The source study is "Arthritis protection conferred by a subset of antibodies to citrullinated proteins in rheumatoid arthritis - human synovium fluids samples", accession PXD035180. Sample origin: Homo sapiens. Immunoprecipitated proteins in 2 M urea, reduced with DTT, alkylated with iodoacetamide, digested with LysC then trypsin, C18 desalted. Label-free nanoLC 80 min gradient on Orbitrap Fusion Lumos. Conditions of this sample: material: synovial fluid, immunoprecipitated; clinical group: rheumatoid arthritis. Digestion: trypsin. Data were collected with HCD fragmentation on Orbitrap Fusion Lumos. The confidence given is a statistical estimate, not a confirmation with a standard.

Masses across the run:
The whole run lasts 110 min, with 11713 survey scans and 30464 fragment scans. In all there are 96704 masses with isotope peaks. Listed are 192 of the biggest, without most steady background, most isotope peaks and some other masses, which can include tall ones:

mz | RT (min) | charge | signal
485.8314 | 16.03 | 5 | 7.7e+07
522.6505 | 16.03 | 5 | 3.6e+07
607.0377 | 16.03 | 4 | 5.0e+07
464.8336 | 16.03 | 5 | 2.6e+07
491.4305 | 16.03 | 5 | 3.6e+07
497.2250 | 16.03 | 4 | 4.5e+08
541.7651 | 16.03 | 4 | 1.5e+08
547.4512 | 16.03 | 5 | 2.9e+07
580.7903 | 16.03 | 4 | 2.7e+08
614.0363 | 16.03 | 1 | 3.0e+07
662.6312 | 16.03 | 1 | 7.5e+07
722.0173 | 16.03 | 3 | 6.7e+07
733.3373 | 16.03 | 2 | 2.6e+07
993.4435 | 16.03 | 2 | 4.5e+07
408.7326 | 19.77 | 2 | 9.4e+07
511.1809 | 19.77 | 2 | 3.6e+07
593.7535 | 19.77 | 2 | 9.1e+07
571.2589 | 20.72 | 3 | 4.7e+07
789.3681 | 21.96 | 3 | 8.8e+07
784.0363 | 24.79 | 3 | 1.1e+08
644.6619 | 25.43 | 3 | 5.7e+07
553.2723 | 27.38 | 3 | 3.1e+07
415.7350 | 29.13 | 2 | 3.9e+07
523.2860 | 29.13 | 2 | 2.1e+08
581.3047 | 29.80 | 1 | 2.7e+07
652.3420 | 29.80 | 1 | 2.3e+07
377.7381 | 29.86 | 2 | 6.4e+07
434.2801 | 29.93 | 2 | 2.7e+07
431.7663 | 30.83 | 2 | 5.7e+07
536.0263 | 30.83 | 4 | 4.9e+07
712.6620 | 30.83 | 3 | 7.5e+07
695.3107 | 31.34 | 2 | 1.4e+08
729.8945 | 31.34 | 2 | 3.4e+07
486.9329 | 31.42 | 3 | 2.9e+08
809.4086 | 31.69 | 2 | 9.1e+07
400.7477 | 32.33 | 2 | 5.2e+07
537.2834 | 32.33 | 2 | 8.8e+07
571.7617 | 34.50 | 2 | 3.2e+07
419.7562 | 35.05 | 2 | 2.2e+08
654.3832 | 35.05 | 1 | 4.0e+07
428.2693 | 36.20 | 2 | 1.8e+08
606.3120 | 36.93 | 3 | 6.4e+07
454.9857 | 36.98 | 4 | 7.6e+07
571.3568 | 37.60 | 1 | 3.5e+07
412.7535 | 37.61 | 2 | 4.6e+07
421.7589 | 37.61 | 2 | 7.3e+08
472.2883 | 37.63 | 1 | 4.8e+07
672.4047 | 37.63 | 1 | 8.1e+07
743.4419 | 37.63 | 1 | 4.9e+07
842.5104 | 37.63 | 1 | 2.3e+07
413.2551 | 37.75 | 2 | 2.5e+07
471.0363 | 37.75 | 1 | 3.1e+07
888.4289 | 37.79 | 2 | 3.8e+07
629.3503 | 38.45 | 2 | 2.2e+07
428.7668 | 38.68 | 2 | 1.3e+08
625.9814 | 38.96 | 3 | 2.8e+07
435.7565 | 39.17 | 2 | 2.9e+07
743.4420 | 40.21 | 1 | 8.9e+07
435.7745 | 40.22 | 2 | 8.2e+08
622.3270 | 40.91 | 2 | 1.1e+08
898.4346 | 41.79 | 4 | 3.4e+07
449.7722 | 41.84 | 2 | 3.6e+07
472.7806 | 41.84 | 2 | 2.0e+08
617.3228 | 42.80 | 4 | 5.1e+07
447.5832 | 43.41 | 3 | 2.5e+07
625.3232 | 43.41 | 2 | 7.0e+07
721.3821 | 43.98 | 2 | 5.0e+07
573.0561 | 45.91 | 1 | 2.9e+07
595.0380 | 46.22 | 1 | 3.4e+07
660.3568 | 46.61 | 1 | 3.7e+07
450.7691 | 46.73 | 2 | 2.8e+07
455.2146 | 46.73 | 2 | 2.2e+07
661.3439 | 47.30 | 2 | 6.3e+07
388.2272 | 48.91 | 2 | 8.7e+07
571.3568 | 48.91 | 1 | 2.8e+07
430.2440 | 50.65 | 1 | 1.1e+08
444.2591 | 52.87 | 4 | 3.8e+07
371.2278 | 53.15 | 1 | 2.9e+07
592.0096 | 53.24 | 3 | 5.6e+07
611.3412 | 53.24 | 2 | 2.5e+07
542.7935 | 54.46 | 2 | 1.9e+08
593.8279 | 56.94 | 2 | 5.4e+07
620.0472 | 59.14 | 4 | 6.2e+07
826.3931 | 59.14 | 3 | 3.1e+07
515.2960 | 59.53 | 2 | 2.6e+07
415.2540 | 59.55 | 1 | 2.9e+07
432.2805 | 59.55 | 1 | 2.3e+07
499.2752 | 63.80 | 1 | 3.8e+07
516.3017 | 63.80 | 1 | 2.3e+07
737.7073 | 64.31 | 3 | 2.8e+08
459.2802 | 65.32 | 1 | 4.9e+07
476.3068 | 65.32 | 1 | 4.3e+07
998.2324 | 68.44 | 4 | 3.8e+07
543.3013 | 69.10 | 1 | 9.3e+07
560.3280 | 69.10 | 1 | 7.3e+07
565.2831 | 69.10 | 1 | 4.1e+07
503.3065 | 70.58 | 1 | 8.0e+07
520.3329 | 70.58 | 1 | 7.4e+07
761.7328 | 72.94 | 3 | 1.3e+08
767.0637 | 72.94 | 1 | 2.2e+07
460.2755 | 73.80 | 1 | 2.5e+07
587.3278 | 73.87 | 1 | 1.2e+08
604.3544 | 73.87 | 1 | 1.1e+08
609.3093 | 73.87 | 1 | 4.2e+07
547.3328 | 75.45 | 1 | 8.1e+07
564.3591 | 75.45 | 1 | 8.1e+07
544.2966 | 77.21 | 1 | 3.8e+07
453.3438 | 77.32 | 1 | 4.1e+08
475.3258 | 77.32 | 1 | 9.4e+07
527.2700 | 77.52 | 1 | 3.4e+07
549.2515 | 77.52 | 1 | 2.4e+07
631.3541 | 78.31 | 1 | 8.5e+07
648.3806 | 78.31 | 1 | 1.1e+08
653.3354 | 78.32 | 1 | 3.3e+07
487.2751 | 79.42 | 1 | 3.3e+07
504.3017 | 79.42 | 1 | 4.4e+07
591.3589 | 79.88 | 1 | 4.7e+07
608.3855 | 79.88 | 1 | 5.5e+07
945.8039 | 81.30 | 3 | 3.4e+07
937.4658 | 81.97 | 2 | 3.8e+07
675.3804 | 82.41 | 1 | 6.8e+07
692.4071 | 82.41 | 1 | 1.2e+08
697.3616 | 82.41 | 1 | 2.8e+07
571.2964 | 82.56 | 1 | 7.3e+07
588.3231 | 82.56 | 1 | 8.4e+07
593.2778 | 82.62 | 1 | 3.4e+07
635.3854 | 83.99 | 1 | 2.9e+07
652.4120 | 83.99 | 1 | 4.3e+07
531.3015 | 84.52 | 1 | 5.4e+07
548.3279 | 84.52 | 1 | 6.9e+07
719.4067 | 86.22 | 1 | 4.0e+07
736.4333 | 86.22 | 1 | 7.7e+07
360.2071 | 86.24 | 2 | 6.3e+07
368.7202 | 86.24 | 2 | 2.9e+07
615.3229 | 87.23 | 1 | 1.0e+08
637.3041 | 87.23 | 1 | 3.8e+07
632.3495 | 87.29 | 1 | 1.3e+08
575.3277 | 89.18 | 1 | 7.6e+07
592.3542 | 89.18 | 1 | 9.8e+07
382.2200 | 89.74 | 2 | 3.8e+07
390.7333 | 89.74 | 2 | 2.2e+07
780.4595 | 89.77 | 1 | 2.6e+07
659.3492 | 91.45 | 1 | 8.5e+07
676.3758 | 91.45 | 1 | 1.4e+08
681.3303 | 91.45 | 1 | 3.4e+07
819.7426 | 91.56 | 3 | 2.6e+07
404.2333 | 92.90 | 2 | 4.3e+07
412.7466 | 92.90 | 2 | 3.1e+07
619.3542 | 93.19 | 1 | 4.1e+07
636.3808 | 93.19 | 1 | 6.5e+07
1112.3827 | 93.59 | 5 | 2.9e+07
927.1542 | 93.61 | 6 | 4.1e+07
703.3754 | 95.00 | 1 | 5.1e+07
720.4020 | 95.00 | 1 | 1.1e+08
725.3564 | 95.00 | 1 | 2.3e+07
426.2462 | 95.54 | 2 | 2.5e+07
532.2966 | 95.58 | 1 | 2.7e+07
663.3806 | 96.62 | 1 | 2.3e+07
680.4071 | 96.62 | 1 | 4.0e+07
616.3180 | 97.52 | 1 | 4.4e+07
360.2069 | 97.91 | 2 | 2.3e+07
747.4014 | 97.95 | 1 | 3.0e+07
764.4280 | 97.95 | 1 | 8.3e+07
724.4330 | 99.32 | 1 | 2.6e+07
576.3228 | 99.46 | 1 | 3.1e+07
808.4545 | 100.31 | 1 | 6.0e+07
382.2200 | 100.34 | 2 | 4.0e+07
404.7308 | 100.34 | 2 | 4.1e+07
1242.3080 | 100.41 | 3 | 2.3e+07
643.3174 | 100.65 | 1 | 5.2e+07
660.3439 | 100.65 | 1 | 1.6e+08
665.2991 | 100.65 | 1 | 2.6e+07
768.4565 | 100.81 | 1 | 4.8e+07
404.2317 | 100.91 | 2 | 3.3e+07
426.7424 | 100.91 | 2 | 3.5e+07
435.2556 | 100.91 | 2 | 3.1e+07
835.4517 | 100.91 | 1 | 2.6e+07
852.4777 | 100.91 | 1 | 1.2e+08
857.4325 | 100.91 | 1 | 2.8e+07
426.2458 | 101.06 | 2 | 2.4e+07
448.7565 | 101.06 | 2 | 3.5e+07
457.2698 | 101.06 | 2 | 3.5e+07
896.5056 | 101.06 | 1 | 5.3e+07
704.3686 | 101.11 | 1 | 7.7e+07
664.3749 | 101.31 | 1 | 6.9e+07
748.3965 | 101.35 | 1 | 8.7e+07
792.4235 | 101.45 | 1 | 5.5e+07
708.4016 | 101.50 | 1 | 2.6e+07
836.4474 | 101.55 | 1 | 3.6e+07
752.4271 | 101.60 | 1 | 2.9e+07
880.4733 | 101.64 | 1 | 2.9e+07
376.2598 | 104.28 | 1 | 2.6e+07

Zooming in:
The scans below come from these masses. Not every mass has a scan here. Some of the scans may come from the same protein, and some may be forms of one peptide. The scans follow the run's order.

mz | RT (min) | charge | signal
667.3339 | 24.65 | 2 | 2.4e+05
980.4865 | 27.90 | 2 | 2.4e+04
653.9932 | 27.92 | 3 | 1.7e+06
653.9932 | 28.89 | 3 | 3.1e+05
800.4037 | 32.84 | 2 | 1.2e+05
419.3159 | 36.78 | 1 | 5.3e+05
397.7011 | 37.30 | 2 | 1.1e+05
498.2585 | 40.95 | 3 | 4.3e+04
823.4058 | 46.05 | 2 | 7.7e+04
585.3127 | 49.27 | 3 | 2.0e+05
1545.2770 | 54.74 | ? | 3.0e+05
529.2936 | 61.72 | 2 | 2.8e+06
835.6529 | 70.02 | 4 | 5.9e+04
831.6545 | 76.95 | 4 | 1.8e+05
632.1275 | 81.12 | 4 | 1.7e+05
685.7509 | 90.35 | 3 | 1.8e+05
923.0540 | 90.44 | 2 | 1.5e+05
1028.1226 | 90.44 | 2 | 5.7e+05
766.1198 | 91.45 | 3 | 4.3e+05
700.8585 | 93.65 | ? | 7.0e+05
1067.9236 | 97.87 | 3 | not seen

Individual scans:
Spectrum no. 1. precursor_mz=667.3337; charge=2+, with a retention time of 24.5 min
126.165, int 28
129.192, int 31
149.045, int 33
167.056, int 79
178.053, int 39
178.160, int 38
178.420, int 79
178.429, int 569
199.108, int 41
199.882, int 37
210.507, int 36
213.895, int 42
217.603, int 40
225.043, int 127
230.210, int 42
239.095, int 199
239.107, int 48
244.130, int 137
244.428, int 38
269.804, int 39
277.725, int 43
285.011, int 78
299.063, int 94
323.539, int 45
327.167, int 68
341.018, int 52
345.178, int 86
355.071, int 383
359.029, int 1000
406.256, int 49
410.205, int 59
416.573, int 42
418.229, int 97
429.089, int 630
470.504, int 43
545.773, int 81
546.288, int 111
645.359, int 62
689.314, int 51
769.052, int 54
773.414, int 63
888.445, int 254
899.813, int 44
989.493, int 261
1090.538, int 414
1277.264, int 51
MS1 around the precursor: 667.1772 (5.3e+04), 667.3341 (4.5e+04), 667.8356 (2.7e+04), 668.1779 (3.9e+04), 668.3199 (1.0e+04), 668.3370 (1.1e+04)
Interpretation: SGVTTDQVQAEAK
P(correct): 99%
Source protein: Immunoglobulin heavy constant mu (IGHM, P01871) (or a close relative)
Peak identities:
* 418.229 = y(4)
* 546.288 = y(5) +Q
* 645.359 = y(6) +V
* 773.414 = y(7) +Q
* 888.445 = y(8) +D
* 989.493 = y(9) +T
* 1090.538 = y(10) +T
* 545.773 = y(10) 2+
* 244.130 = b(3) +SGV
* 345.178 = b(4) +T
* 689.314 = b(7) +TDQ
* 327.167 = b(4)-H2O

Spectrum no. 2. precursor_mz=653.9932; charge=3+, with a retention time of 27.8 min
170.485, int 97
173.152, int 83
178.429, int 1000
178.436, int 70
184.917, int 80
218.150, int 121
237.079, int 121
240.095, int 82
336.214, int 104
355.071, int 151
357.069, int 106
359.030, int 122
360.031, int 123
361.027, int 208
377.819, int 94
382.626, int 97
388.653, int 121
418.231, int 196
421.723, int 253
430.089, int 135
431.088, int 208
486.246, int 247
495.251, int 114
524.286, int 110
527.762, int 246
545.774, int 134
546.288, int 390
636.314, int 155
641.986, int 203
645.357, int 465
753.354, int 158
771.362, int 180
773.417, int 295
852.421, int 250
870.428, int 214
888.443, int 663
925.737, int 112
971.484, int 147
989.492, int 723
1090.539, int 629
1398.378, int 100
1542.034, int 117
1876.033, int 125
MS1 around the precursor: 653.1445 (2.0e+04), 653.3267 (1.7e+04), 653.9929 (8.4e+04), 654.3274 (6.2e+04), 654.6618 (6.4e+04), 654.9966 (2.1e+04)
Against scan 1, the neutral mass is about 626.30 Da heavier. The peaks in common include that scan's y(4), y(5), y(6), y(7), y(8), y(9), y(10) and y(10) 2+. Moved by the same mass: scan 1's b(3) to 870.428 (b(9) here), b(4) to 971.484 (b(10) here).
Interpretation: EGKQVGS(+27.99)GVTTDQVQAEAK
P(correct): 85%
Source protein: Immunoglobulin heavy constant mu (IGHM, P01871) (or a close relative)
Peak identities:
* 218.150 = y(2) +AK
* 418.231 = y(4) +AE
* 546.288 = y(5) +Q
* 645.357 = y(6) +V
* 773.417 = y(7) +Q
* 888.443 = y(8) +D
* 989.492 = y(9) +T
* 495.251 = y(9) 2+
* 1090.539 = y(10) +T
* 545.774 = y(10) 2+
* 771.362 = b(8)
* 870.428 = b(9) +V
* 971.484 = b(10) +T
* 486.246 = b(10) 2+
* 524.286 = b(5)-H2O
* 753.354 = b(8)-H2O
* 852.421 = b(9)-H2O
* 527.762 = b(11)-H2O 2+

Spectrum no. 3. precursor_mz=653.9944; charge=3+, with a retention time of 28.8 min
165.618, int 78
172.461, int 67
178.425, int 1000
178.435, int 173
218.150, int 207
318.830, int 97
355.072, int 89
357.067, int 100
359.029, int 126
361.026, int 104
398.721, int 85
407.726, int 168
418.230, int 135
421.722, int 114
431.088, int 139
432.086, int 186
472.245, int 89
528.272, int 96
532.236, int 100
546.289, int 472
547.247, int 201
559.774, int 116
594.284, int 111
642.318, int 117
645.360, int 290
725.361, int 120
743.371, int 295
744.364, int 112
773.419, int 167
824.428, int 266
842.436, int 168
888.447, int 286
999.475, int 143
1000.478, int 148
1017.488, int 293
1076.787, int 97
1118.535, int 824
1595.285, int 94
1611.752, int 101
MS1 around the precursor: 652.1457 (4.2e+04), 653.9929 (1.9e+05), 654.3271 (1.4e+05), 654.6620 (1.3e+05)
Same precursor as scan 2. A modification may sit on another residue here, which would move the fragments between the two sites. Shared peaks include that scan's y(2), y(4), y(5), y(6), y(7) and y(8).
Interpretation: EGKQVGSGVTT(+27.99)DQVQAEAK
P(correct): 90%
Source protein: Immunoglobulin heavy constant mu (IGHM, P01871) (or a close relative)
Peak identities:
* 218.150 = y(2) +AK
* 418.230 = y(4) +AE
* 546.289 = y(5) +Q
* 645.360 = y(6) +V
* 773.419 = y(7) +Q
* 888.447 = y(8) +D
* 1017.488 = y(9) +T(+27.99)
* 1118.535 = y(10) +T
* 559.774 = y(10) 2+
* 743.371 = b(8)
* 842.436 = b(9) +V
* 421.722 = b(9) 2+
* 472.245 = b(10) 2+ +T
* 594.284 = b(12) 2+ +T(+27.99)D
* 528.272 = y(5)-H2O
* 999.475 = y(9)-H2O
* 1000.478 = y(9)-NH3
* 725.361 = b(8)-H2O
* 824.428 = b(9)-H2O

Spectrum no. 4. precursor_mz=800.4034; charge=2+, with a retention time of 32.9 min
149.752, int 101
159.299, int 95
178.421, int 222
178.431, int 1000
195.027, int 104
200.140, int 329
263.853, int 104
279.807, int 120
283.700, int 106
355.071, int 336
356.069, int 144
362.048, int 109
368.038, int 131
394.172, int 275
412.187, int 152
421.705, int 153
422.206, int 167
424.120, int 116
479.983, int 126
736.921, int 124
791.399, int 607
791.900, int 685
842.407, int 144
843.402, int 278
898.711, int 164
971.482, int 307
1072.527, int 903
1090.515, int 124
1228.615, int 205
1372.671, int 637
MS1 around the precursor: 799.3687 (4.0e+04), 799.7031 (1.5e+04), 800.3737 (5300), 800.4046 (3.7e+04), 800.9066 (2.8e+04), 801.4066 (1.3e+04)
Interpretation: QVGSGVTT(-18.01)DQVQAEAK
P(correct): 15%
Runners-up: QVGSGVTTD(-18.01)QVQAEAK, 15%; QVGSGVTTDQVQAE(-18.01)AK, 10%
The doubt is over which residue is modified.
Source protein: Immunoglobulin heavy constant mu (IGHM, P01871) (or a close relative), if the peptide is right
Peak identities for the leading candidate:
* 971.482 = y(9)
* 1072.527 = y(10) +T
* 1228.615 = y(12) +GV
* 1372.671 = y(14) +GS
* 412.187 = b(5)-NH3
* 200.140 = a(2)
* 791.399 = prec-H2O 2+
* 791.900 = prec-NH3 2+

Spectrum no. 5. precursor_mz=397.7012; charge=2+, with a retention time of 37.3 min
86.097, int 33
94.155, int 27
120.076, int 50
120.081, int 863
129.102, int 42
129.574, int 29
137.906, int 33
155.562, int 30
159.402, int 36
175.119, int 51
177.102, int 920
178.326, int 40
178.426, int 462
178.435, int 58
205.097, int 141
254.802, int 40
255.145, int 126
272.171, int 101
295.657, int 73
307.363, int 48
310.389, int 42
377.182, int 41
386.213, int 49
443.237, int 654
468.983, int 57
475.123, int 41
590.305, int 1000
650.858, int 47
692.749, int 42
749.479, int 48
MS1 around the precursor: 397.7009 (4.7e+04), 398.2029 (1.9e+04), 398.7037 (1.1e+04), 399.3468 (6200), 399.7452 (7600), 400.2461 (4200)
Interpretation: GFFGNPR
P(correct): 99%
Source protein: Immunoglobulin heavy constant mu (IGHM, P01871) (or a close relative)
Peak identities:
* 175.119 = y(1) +R
* 272.171 = y(2) +P
* 386.213 = y(3) +N
* 443.237 = y(4) +G
* 590.305 = y(5) +F
* 295.657 = y(5) 2+
* 205.097 = b(2) +GF
* 255.145 = y(2)-NH3
* 177.102 = a(2)
* 120.081 = Imm-F

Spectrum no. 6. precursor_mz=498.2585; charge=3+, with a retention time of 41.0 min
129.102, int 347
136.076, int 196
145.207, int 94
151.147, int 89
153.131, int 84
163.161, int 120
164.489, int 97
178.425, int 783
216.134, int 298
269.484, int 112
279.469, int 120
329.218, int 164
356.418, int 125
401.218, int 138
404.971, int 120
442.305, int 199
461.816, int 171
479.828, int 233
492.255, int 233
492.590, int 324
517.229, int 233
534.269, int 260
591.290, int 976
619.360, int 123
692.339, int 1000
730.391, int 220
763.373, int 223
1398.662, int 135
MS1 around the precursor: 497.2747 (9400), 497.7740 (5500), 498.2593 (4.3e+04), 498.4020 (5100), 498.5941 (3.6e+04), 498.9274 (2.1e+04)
Interpretation: SKLIC(+57.02)QATGFS(+27.99)PR
P(correct): 85%
Source protein: Immunoglobulin heavy constant mu (IGHM, P01871) (or a close relative)
Peak identities:
* 534.269 = y(4)
* 591.290 = y(5) +G
* 692.339 = y(6) +T
* 763.373 = y(7) +A
* 216.134 = b(2) +SK
* 329.218 = b(3) +L
* 442.305 = b(4) +I
* 730.391 = b(6) +C(+57.02)Q
* 401.218 = b(7) 2+ +A
* 517.229 = y(9)-H2O 2+
* 492.255 = prec-H2O 3+
* 492.590 = prec-H2O 3+ 13C

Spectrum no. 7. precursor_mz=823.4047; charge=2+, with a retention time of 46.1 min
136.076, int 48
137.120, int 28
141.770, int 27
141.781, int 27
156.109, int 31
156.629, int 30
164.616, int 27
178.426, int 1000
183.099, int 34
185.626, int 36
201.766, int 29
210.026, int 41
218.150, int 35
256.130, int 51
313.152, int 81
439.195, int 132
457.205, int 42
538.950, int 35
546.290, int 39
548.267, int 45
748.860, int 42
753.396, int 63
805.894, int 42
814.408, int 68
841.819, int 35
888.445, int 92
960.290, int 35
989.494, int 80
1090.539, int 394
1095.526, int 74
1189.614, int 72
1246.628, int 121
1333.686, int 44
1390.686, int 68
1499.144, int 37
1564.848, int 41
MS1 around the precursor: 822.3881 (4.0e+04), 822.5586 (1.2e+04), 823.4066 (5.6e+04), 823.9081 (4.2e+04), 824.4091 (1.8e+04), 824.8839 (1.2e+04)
Against scan 2, the neutral mass is about 314.16 Da lighter. The peaks in common include that scan's y(2), y(5), y(8), y(9) and y(10). Shifted by that mass: that scan's b(8) to 457.205 (b(5) here).
Interpretation: (+27.99)-QVGSGVTTDQVQAEAK
P(correct): 90%
Source protein: Immunoglobulin heavy constant mu (IGHM, P01871) (or a close relative)
Peak identities:
* 218.150 = y(2) +AK
* 546.290 = y(5) +QAE
* 888.445 = y(8) +DQV
* 989.494 = y(9) +T
* 1090.539 = y(10) +T
* 1189.614 = y(11) +V
* 1246.628 = y(12) +G
* 1390.686 = y(14) +GS
* 256.130 = b(2) +(+27.99)-QV
* 313.152 = b(3) +G
* 457.205 = b(5) +SG
* 439.195 = b(5)-H2O
* 814.408 = prec-H2O 2+

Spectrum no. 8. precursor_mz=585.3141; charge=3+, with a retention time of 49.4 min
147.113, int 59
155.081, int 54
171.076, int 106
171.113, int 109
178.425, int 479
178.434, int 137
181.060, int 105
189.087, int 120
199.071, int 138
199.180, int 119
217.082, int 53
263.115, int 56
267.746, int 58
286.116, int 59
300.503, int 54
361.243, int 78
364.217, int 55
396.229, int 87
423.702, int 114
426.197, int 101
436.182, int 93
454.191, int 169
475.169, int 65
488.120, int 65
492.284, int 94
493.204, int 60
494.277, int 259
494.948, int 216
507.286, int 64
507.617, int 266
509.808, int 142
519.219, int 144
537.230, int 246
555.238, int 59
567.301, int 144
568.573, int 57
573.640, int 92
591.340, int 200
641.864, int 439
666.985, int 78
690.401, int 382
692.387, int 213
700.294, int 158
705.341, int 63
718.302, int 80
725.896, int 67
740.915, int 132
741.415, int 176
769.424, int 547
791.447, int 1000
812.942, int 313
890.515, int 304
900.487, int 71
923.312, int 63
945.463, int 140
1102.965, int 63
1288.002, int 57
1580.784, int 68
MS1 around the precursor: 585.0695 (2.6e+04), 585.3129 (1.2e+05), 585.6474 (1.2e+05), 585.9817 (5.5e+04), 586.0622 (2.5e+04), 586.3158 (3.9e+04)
Interpretation: ESGPTTYKVTS(+27.99)TLTIK
P(correct): 55%
Runners-up: ESGPTTYKVTST(+27.99)LTIK, 30%
The doubt is over which residue is modified.
Source protein: Immunoglobulin heavy constant mu (IGHM, P01871) (or a close relative)
Peak identities for the leading candidate:
* 147.113 = y(1) +K
* 361.243 = y(3) +TI
* 690.401 = y(6) +S(+27.99)TL
* 791.447 = y(7) +T
* 396.229 = y(7) 2+
* 890.515 = y(8) +V
* 509.808 = y(9) 2+ +K
* 591.340 = y(10) 2+ +Y
* 641.864 = y(11) 2+ +T
* 692.387 = y(12) 2+ +T
* 740.915 = y(13) 2+ +P
* 494.277 = y(13) 3+
* 769.424 = y(14) 2+ +G
* 812.942 = y(15) 2+ +S
* 217.082 = b(2) +ES
* 199.071 = b(2)-H2O
* 454.191 = b(5)-H2O
* 555.238 = b(6)-H2O
* 718.302 = b(7)-H2O
* 423.702 = b(8)-H2O 2+
* 945.463 = b(9)-H2O
* 189.087 = a(2)
* 155.081 = int. GP
* 741.415 = y(13) 2+ 13C

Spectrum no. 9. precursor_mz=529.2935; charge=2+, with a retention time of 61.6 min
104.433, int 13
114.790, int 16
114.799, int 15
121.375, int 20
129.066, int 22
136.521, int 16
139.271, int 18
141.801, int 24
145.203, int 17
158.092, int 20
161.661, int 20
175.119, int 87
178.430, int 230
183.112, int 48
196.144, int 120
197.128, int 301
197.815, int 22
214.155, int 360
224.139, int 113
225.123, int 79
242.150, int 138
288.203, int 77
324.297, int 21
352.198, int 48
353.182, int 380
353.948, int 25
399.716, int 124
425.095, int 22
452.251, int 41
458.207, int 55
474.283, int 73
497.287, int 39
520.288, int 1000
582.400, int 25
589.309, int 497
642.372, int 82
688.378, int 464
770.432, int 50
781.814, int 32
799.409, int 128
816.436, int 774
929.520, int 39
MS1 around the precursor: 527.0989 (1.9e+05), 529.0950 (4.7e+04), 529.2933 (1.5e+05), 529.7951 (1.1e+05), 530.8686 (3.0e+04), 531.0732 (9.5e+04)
Interpretation: QIQVS(+27.99)WLR
P(correct): 90%
Source protein: Immunoglobulin heavy constant mu (IGHM, P01871)
Peak identities:
* 175.119 = y(1) +R
* 288.203 = y(2) +L
* 474.283 = y(3) +W
* 589.309 = y(4) +S(+27.99)
* 688.378 = y(5) +V
* 816.436 = y(6) +Q
* 929.520 = y(7) +I
* 242.150 = b(2) +QI
* 158.092 = y(1)-NH3
* 799.409 = y(6)-NH3
* 399.716 = y(6)-H2O 2+
* 224.139 = b(2)-H2O
* 225.123 = b(2)-NH3
* 352.198 = b(3)-H2O
* 353.182 = b(3)-NH3
* 452.251 = b(4)-NH3
* 214.155 = a(2)
* 520.288 = prec-H2O 2+

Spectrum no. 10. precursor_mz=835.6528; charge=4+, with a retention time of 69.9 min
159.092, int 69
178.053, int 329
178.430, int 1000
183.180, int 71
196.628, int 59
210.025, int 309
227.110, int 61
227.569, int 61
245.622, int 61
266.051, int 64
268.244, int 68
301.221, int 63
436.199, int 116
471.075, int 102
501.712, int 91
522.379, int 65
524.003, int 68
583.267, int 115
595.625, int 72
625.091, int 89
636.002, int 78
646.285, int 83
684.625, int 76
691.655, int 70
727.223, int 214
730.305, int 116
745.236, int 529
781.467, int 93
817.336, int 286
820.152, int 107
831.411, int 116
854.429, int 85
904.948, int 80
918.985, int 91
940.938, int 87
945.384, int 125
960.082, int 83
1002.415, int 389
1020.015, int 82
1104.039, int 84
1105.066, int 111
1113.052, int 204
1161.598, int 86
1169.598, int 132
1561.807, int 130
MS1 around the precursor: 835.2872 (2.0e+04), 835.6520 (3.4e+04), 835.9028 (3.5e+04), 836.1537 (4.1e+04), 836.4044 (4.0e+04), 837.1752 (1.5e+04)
Interpretation: ESGPTTYKVTSTLTIKESDWLGQSM(+15.99)FTC(+57.02)R
P(correct): 90%
Source protein: Immunoglobulin heavy constant mu (IGHM, P01871)
Peak identities:
* 436.199 = y(3) +TC(+57.02)R
* 583.267 = y(4) +F
* 730.305 = y(5) +M(+15.99)
* 817.336 = y(6) +S
* 1002.415 = y(8) +GQ
* 501.712 = y(8) 2+
* 918.985 = b(17) 2+
* 1020.015 = b(19) 2+ +SD
* 1113.052 = b(20) 2+ +W
* 1169.598 = b(21) 2+ +L
* 1561.807 = b(15)-H2O
* 159.092 = Imm-W

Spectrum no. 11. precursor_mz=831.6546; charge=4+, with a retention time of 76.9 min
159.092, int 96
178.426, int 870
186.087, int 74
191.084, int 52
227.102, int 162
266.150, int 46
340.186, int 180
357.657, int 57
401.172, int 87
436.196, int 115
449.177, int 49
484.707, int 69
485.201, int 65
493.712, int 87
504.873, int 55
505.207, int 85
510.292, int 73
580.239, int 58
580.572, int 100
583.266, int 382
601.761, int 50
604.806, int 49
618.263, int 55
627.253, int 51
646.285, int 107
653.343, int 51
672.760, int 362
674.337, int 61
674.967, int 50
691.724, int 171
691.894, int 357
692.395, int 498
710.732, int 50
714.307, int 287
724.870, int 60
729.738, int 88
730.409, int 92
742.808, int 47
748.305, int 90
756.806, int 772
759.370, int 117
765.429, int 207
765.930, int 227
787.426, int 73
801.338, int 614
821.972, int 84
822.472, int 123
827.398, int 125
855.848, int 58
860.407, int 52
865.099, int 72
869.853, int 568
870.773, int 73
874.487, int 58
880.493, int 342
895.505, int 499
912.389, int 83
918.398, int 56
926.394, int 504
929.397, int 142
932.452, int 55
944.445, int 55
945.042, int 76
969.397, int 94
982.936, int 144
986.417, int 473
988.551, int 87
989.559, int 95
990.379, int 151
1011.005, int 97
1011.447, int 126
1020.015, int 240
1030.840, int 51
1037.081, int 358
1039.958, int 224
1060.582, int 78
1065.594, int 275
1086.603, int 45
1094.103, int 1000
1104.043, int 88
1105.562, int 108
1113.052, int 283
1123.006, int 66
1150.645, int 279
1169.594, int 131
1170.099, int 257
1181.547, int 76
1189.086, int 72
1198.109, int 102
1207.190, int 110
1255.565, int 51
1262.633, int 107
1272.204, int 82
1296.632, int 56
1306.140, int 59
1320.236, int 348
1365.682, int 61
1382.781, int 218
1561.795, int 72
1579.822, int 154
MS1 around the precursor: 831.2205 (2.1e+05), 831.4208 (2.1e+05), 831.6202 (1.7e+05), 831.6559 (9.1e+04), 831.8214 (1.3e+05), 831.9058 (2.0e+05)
Relative to scan 10, the neutral mass is about 15.99 Da lighter. The peaks in common include scan 10's b(19) 2+, b(20) 2+, b(21) 2+, y(3) and y(4). Moved by the same mass, divided by the ion's charge: scan 10's y(5) to 714.307, y(6) to 801.338, y(8) to 986.417, y(8) 2+ to 493.712.
Interpretation: ESGPTTYKVTSTLTIKESDWLGQSMFTC(+57.02)R
P(correct): 90%
Source protein: Immunoglobulin heavy constant mu (IGHM, P01871)
Peak identities:
* 436.196 = y(3) +TC(+57.02)R
* 583.266 = y(4) +F
* 714.307 = y(5) +M
* 357.657 = y(5) 2+
* 801.338 = y(6) +S
* 401.172 = y(6) 2+
* 929.397 = y(7) +Q
* 986.417 = y(8) +G
* 493.712 = y(8) 2+
* 1365.682 = b(13)
* 1579.822 = b(15) +TI
* 1020.015 = b(19) 2+
* 1113.052 = b(20) 2+ +W
* 1169.594 = b(21) 2+ +L
* 1198.109 = b(22) 2+ +G
* 870.773 = b(24) 3+ +QS
* 969.397 = y(8)-NH3
* 484.707 = y(8)-H2O 2+
* 485.201 = y(8)-NH3 2+
* 674.337 = b(13)-H2O 2+
* 724.870 = b(14)-H2O 2+
* 1011.005 = b(19)-H2O 2+
* 1104.043 = b(20)-H2O 2+
* 827.398 = prec-NH3 4+
* 159.092 = Imm-W
* 1170.099 = b(21) 2+ 13C

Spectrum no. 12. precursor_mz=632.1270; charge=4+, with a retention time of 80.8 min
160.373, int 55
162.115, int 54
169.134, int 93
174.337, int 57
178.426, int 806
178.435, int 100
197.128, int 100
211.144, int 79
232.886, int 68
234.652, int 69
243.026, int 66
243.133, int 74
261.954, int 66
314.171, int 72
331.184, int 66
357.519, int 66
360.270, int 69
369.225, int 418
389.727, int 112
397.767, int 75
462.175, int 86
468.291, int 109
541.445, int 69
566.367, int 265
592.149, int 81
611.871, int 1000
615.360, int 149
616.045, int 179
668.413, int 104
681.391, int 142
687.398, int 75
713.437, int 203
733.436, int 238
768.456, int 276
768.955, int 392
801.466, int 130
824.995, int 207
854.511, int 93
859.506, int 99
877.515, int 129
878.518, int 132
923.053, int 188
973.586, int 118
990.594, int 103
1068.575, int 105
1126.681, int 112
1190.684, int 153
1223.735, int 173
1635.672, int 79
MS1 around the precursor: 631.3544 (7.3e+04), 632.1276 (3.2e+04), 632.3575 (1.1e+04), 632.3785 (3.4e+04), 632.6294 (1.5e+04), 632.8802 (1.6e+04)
Interpretation: EKNVPLPVIAELPPKVSVFVPPR
P(correct): 90%
Source protein: Immunoglobulin heavy constant mu (IGHM, P01871)
Peak identities:
* 369.225 = y(3) +PPR
* 468.291 = y(4) +V
* 234.652 = y(4) 2+
* 615.360 = y(5) +F
* 801.466 = y(7) +SV
* 611.871 = y(11) 2+
* 668.413 = y(12) 2+ +L
* 768.456 = y(14) 2+ +AE
* 824.995 = y(15) 2+ +I
* 923.053 = y(17) 2+ +PV
* 681.391 = b(6)
* 389.727 = b(7) 2+ +P
* 877.515 = b(8) +V
* 990.594 = b(9) +I
* 1190.684 = b(11) +AE
* 859.506 = b(8)-H2O
* 973.586 = b(9)-NH3
* 854.511 = b(16)-NH3 2+
* 169.134 = int. VP-CO
* 197.128 = int. VP
* 211.144 = int. PL
* 243.133 = int. EL
* 314.171 = int. IAE
* 768.955 = y(14) 2+ 13C
* 878.518 = b(8) 13C

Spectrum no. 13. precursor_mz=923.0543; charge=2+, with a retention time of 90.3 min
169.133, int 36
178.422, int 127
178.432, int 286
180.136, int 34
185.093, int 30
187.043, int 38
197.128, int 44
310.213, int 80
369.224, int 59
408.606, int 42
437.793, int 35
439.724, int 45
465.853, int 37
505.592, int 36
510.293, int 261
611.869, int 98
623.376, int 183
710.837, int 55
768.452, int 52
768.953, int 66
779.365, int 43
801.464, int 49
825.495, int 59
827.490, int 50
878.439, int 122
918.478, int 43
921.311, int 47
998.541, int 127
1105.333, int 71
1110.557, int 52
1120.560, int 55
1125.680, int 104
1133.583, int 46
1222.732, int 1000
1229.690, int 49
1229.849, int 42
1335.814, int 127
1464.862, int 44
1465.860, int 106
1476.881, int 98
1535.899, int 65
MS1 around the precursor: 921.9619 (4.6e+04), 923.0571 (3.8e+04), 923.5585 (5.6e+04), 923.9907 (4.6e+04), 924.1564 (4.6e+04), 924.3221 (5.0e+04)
Compared with scan 12, this peptide measures about 680.38 Da lighter. The peaks in common include scan 12's y(3), y(7), y(11) 2+ and y(14) 2+. Moved by the same mass: that scan's b(8) to 197.128 (b(2) here), b(9) to 310.213 (b(3) here), b(11) to 510.293 (b(5) here).
Interpretation: PVIAELPPKVSVFVPPR
P(correct): 99%
Source protein: Immunoglobulin heavy constant mu (IGHM, P01871) (or a close relative)
Peak identities:
* 369.224 = y(3) +PPR
* 801.464 = y(7)
* 1125.680 = y(10) +PKV
* 1222.732 = y(11) +P
* 611.869 = y(11) 2+
* 1335.814 = y(12) +L
* 1464.862 = y(13) +E
* 1535.899 = y(14) +A
* 768.452 = y(14) 2+
* 197.128 = b(2) +PV
* 310.213 = b(3) +I
* 510.293 = b(5) +AE
* 623.376 = b(6) +L
* 1476.881 = b(14)
* 827.490 = b(16)-NH3 2+
* 169.133 = a(2)
* 768.953 = y(14) 2+ 13C

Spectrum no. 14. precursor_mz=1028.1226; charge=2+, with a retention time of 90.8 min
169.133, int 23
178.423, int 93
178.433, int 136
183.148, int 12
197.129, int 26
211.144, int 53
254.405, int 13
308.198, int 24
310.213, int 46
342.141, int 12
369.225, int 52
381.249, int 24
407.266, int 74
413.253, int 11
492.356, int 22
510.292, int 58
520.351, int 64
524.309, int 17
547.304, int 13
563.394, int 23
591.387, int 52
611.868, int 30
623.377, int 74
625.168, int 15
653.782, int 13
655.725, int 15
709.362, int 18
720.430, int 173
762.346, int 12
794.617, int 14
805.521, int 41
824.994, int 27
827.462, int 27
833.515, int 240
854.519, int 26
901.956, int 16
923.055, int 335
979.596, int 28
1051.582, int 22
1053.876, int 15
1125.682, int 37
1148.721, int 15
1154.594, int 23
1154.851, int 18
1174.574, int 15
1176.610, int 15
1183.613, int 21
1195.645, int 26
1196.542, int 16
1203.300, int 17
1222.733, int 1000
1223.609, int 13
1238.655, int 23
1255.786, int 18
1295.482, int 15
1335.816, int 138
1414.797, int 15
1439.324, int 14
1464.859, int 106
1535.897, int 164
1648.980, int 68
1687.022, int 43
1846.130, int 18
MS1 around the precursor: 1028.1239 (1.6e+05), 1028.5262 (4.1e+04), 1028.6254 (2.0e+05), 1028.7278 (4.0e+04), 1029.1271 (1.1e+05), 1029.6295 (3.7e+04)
Compared with scan 13, the neutral mass is about 210.14 Da heavier. The two peak together, so the shorter may have broken off the longer in the ion source. The peaks in common include scan 13's y(3), y(10), y(11), y(11) 2+, y(12), y(13) and y(14). Moved by the same mass: scan 13's b(2) to 407.266 (b(4) here), b(3) to 520.351 (b(5) here), b(5) to 720.430 (b(7) here), b(6) to 833.515 (b(8) here), b(14) to 1687.022 (b(16) here).
Interpretation: PLPVIAELPPKVSVFVPPR
P(correct): 99%
Source protein: Immunoglobulin heavy constant mu (IGHM, P01871) (or a close relative)
Peak identities:
* 369.225 = y(3) +PPR
* 1125.682 = y(10)
* 1222.733 = y(11) +P
* 611.868 = y(11) 2+
* 1335.816 = y(12) +L
* 1464.859 = y(13) +E
* 1535.897 = y(14) +A
* 1648.980 = y(15) +I
* 824.994 = y(15) 2+
* 923.055 = y(17) 2+ +PV
* 979.596 = y(18) 2+ +L
* 211.144 = b(2) +PL
* 308.198 = b(3) +P
* 407.266 = b(4) +V
* 520.351 = b(5) +I
* 591.387 = b(6) +A
* 720.430 = b(7) +E
* 833.515 = b(8) +L
* 1687.022 = b(16)
* 183.148 = a(2)
* 492.356 = a(5)
* 563.394 = a(6)
* 805.521 = a(8)
* 169.133 = int. PV-CO
* 197.129 = int. PV
* 310.213 = int. LPV
* 381.249 = int. PVIA
* 510.292 = int. PVIAE
* 623.377 = int. PVIAEL

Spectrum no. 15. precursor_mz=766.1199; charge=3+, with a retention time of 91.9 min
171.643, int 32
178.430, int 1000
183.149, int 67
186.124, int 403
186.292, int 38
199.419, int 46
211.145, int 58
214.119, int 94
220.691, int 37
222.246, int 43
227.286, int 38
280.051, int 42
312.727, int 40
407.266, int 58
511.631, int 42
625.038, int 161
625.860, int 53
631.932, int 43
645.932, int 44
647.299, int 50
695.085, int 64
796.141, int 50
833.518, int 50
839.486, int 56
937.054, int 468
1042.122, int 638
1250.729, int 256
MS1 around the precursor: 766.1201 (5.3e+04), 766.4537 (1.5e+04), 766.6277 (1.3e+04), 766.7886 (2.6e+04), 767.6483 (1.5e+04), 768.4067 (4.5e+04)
Interpretation: not identified

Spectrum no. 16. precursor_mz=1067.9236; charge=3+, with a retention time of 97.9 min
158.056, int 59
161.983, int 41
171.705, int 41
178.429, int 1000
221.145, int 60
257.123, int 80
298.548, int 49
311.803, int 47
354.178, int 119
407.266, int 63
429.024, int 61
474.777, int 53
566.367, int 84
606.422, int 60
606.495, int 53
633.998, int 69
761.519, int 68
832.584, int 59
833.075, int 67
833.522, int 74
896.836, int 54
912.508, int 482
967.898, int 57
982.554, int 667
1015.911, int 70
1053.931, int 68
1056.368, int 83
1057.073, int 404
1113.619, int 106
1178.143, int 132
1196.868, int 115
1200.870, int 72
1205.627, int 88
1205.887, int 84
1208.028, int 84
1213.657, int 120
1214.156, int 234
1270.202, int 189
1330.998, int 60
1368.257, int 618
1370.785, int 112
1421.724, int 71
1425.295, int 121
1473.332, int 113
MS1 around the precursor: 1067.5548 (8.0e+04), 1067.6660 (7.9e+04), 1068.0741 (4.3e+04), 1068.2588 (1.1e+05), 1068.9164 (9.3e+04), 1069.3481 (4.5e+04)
Interpretation: (+43.01)-NVPLPVIAELPPKVSVFVPPRDGFFGNPR
P(correct): 30%
Source protein: Immunoglobulin heavy constant mu (IGHM, P01871) (or a close relative), if the peptide is right
Peak identities:
* 1057.073 = y(19) 2+
* 1113.619 = y(20) 2+ +L
* 1178.143 = y(21) 2+ +E
* 1213.657 = y(22) 2+ +A
* 1270.202 = y(23) 2+ +I
* 1368.257 = y(25) 2+ +PV
* 1473.332 = y(27) 2+ +PL
* 982.554 = y(27) 3+
* 158.056 = b(1) +(+43.01)-N
* 257.123 = b(2) +V
* 354.178 = b(3) +P
* 407.266 = int. VPLP
* 1214.156 = y(22) 2+ 13C

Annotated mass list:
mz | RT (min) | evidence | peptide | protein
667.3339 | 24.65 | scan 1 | SGVTTDQVQAEAK | IGHM (or a close relative)
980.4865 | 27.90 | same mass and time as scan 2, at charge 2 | EGKQVGS(+27.99)GVTTDQVQAEAK | IGHM (or a close relative)
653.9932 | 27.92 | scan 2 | EGKQVGS(+27.99)GVTTDQVQAEAK | IGHM (or a close relative)
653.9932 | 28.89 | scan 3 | EGKQVGSGVTT(+27.99)DQVQAEAK | IGHM (or a close relative)
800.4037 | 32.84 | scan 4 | QVGSGVTT(-18.01)DQVQAEAK (only a guess) | IGHM (or a close relative), if the peptide is right
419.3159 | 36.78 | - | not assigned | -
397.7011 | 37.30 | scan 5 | GFFGNPR | IGHM (or a close relative)
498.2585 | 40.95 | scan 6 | SKLIC(+57.02)QATGFS(+27.99)PR | IGHM (or a close relative)
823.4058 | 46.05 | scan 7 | (+27.99)-QVGSGVTTDQVQAEAK | IGHM (or a close relative)
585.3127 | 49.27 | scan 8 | ESGPTTYKVTS(+27.99)TLTIK (site uncertain) | IGHM (or a close relative)
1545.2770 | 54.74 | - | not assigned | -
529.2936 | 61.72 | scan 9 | QIQVS(+27.99)WLR | IGHM
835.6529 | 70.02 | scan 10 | ESGPTTYKVTSTLTIKESDWLGQSM(+15.99)FTC(+57.02)R | IGHM
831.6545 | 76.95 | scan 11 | ESGPTTYKVTSTLTIKESDWLGQSMFTC(+57.02)R | IGHM
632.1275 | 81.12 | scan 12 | EKNVPLPVIAELPPKVSVFVPPR | IGHM
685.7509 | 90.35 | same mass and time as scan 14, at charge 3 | PLPVIAELPPKVSVFVPPR | IGHM (or a close relative)
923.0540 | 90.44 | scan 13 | PVIAELPPKVSVFVPPR | IGHM (or a close relative)
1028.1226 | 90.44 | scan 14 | PLPVIAELPPKVSVFVPPR | IGHM (or a close relative)
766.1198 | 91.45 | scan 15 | not assigned | -
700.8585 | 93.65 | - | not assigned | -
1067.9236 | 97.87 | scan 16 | (+43.01)-NVPLPVIAELPPKVSVFVPPRDGFFGNPR (only a guess) | IGHM (or a close relative), if the peptide is right

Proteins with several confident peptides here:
- Scans 1, 2, 3, 5, 6, 7, 8, 9, 10, 11, 12, 13 and 14: 11 peptides of Immunoglobulin heavy constant mu (IGHM, P01871). These scans cover residues 98-120, 122-128 and 130-198 of its 474 residues. 8 of the peptides could also come from a close relative. Scans 4 and 16 may belong here too.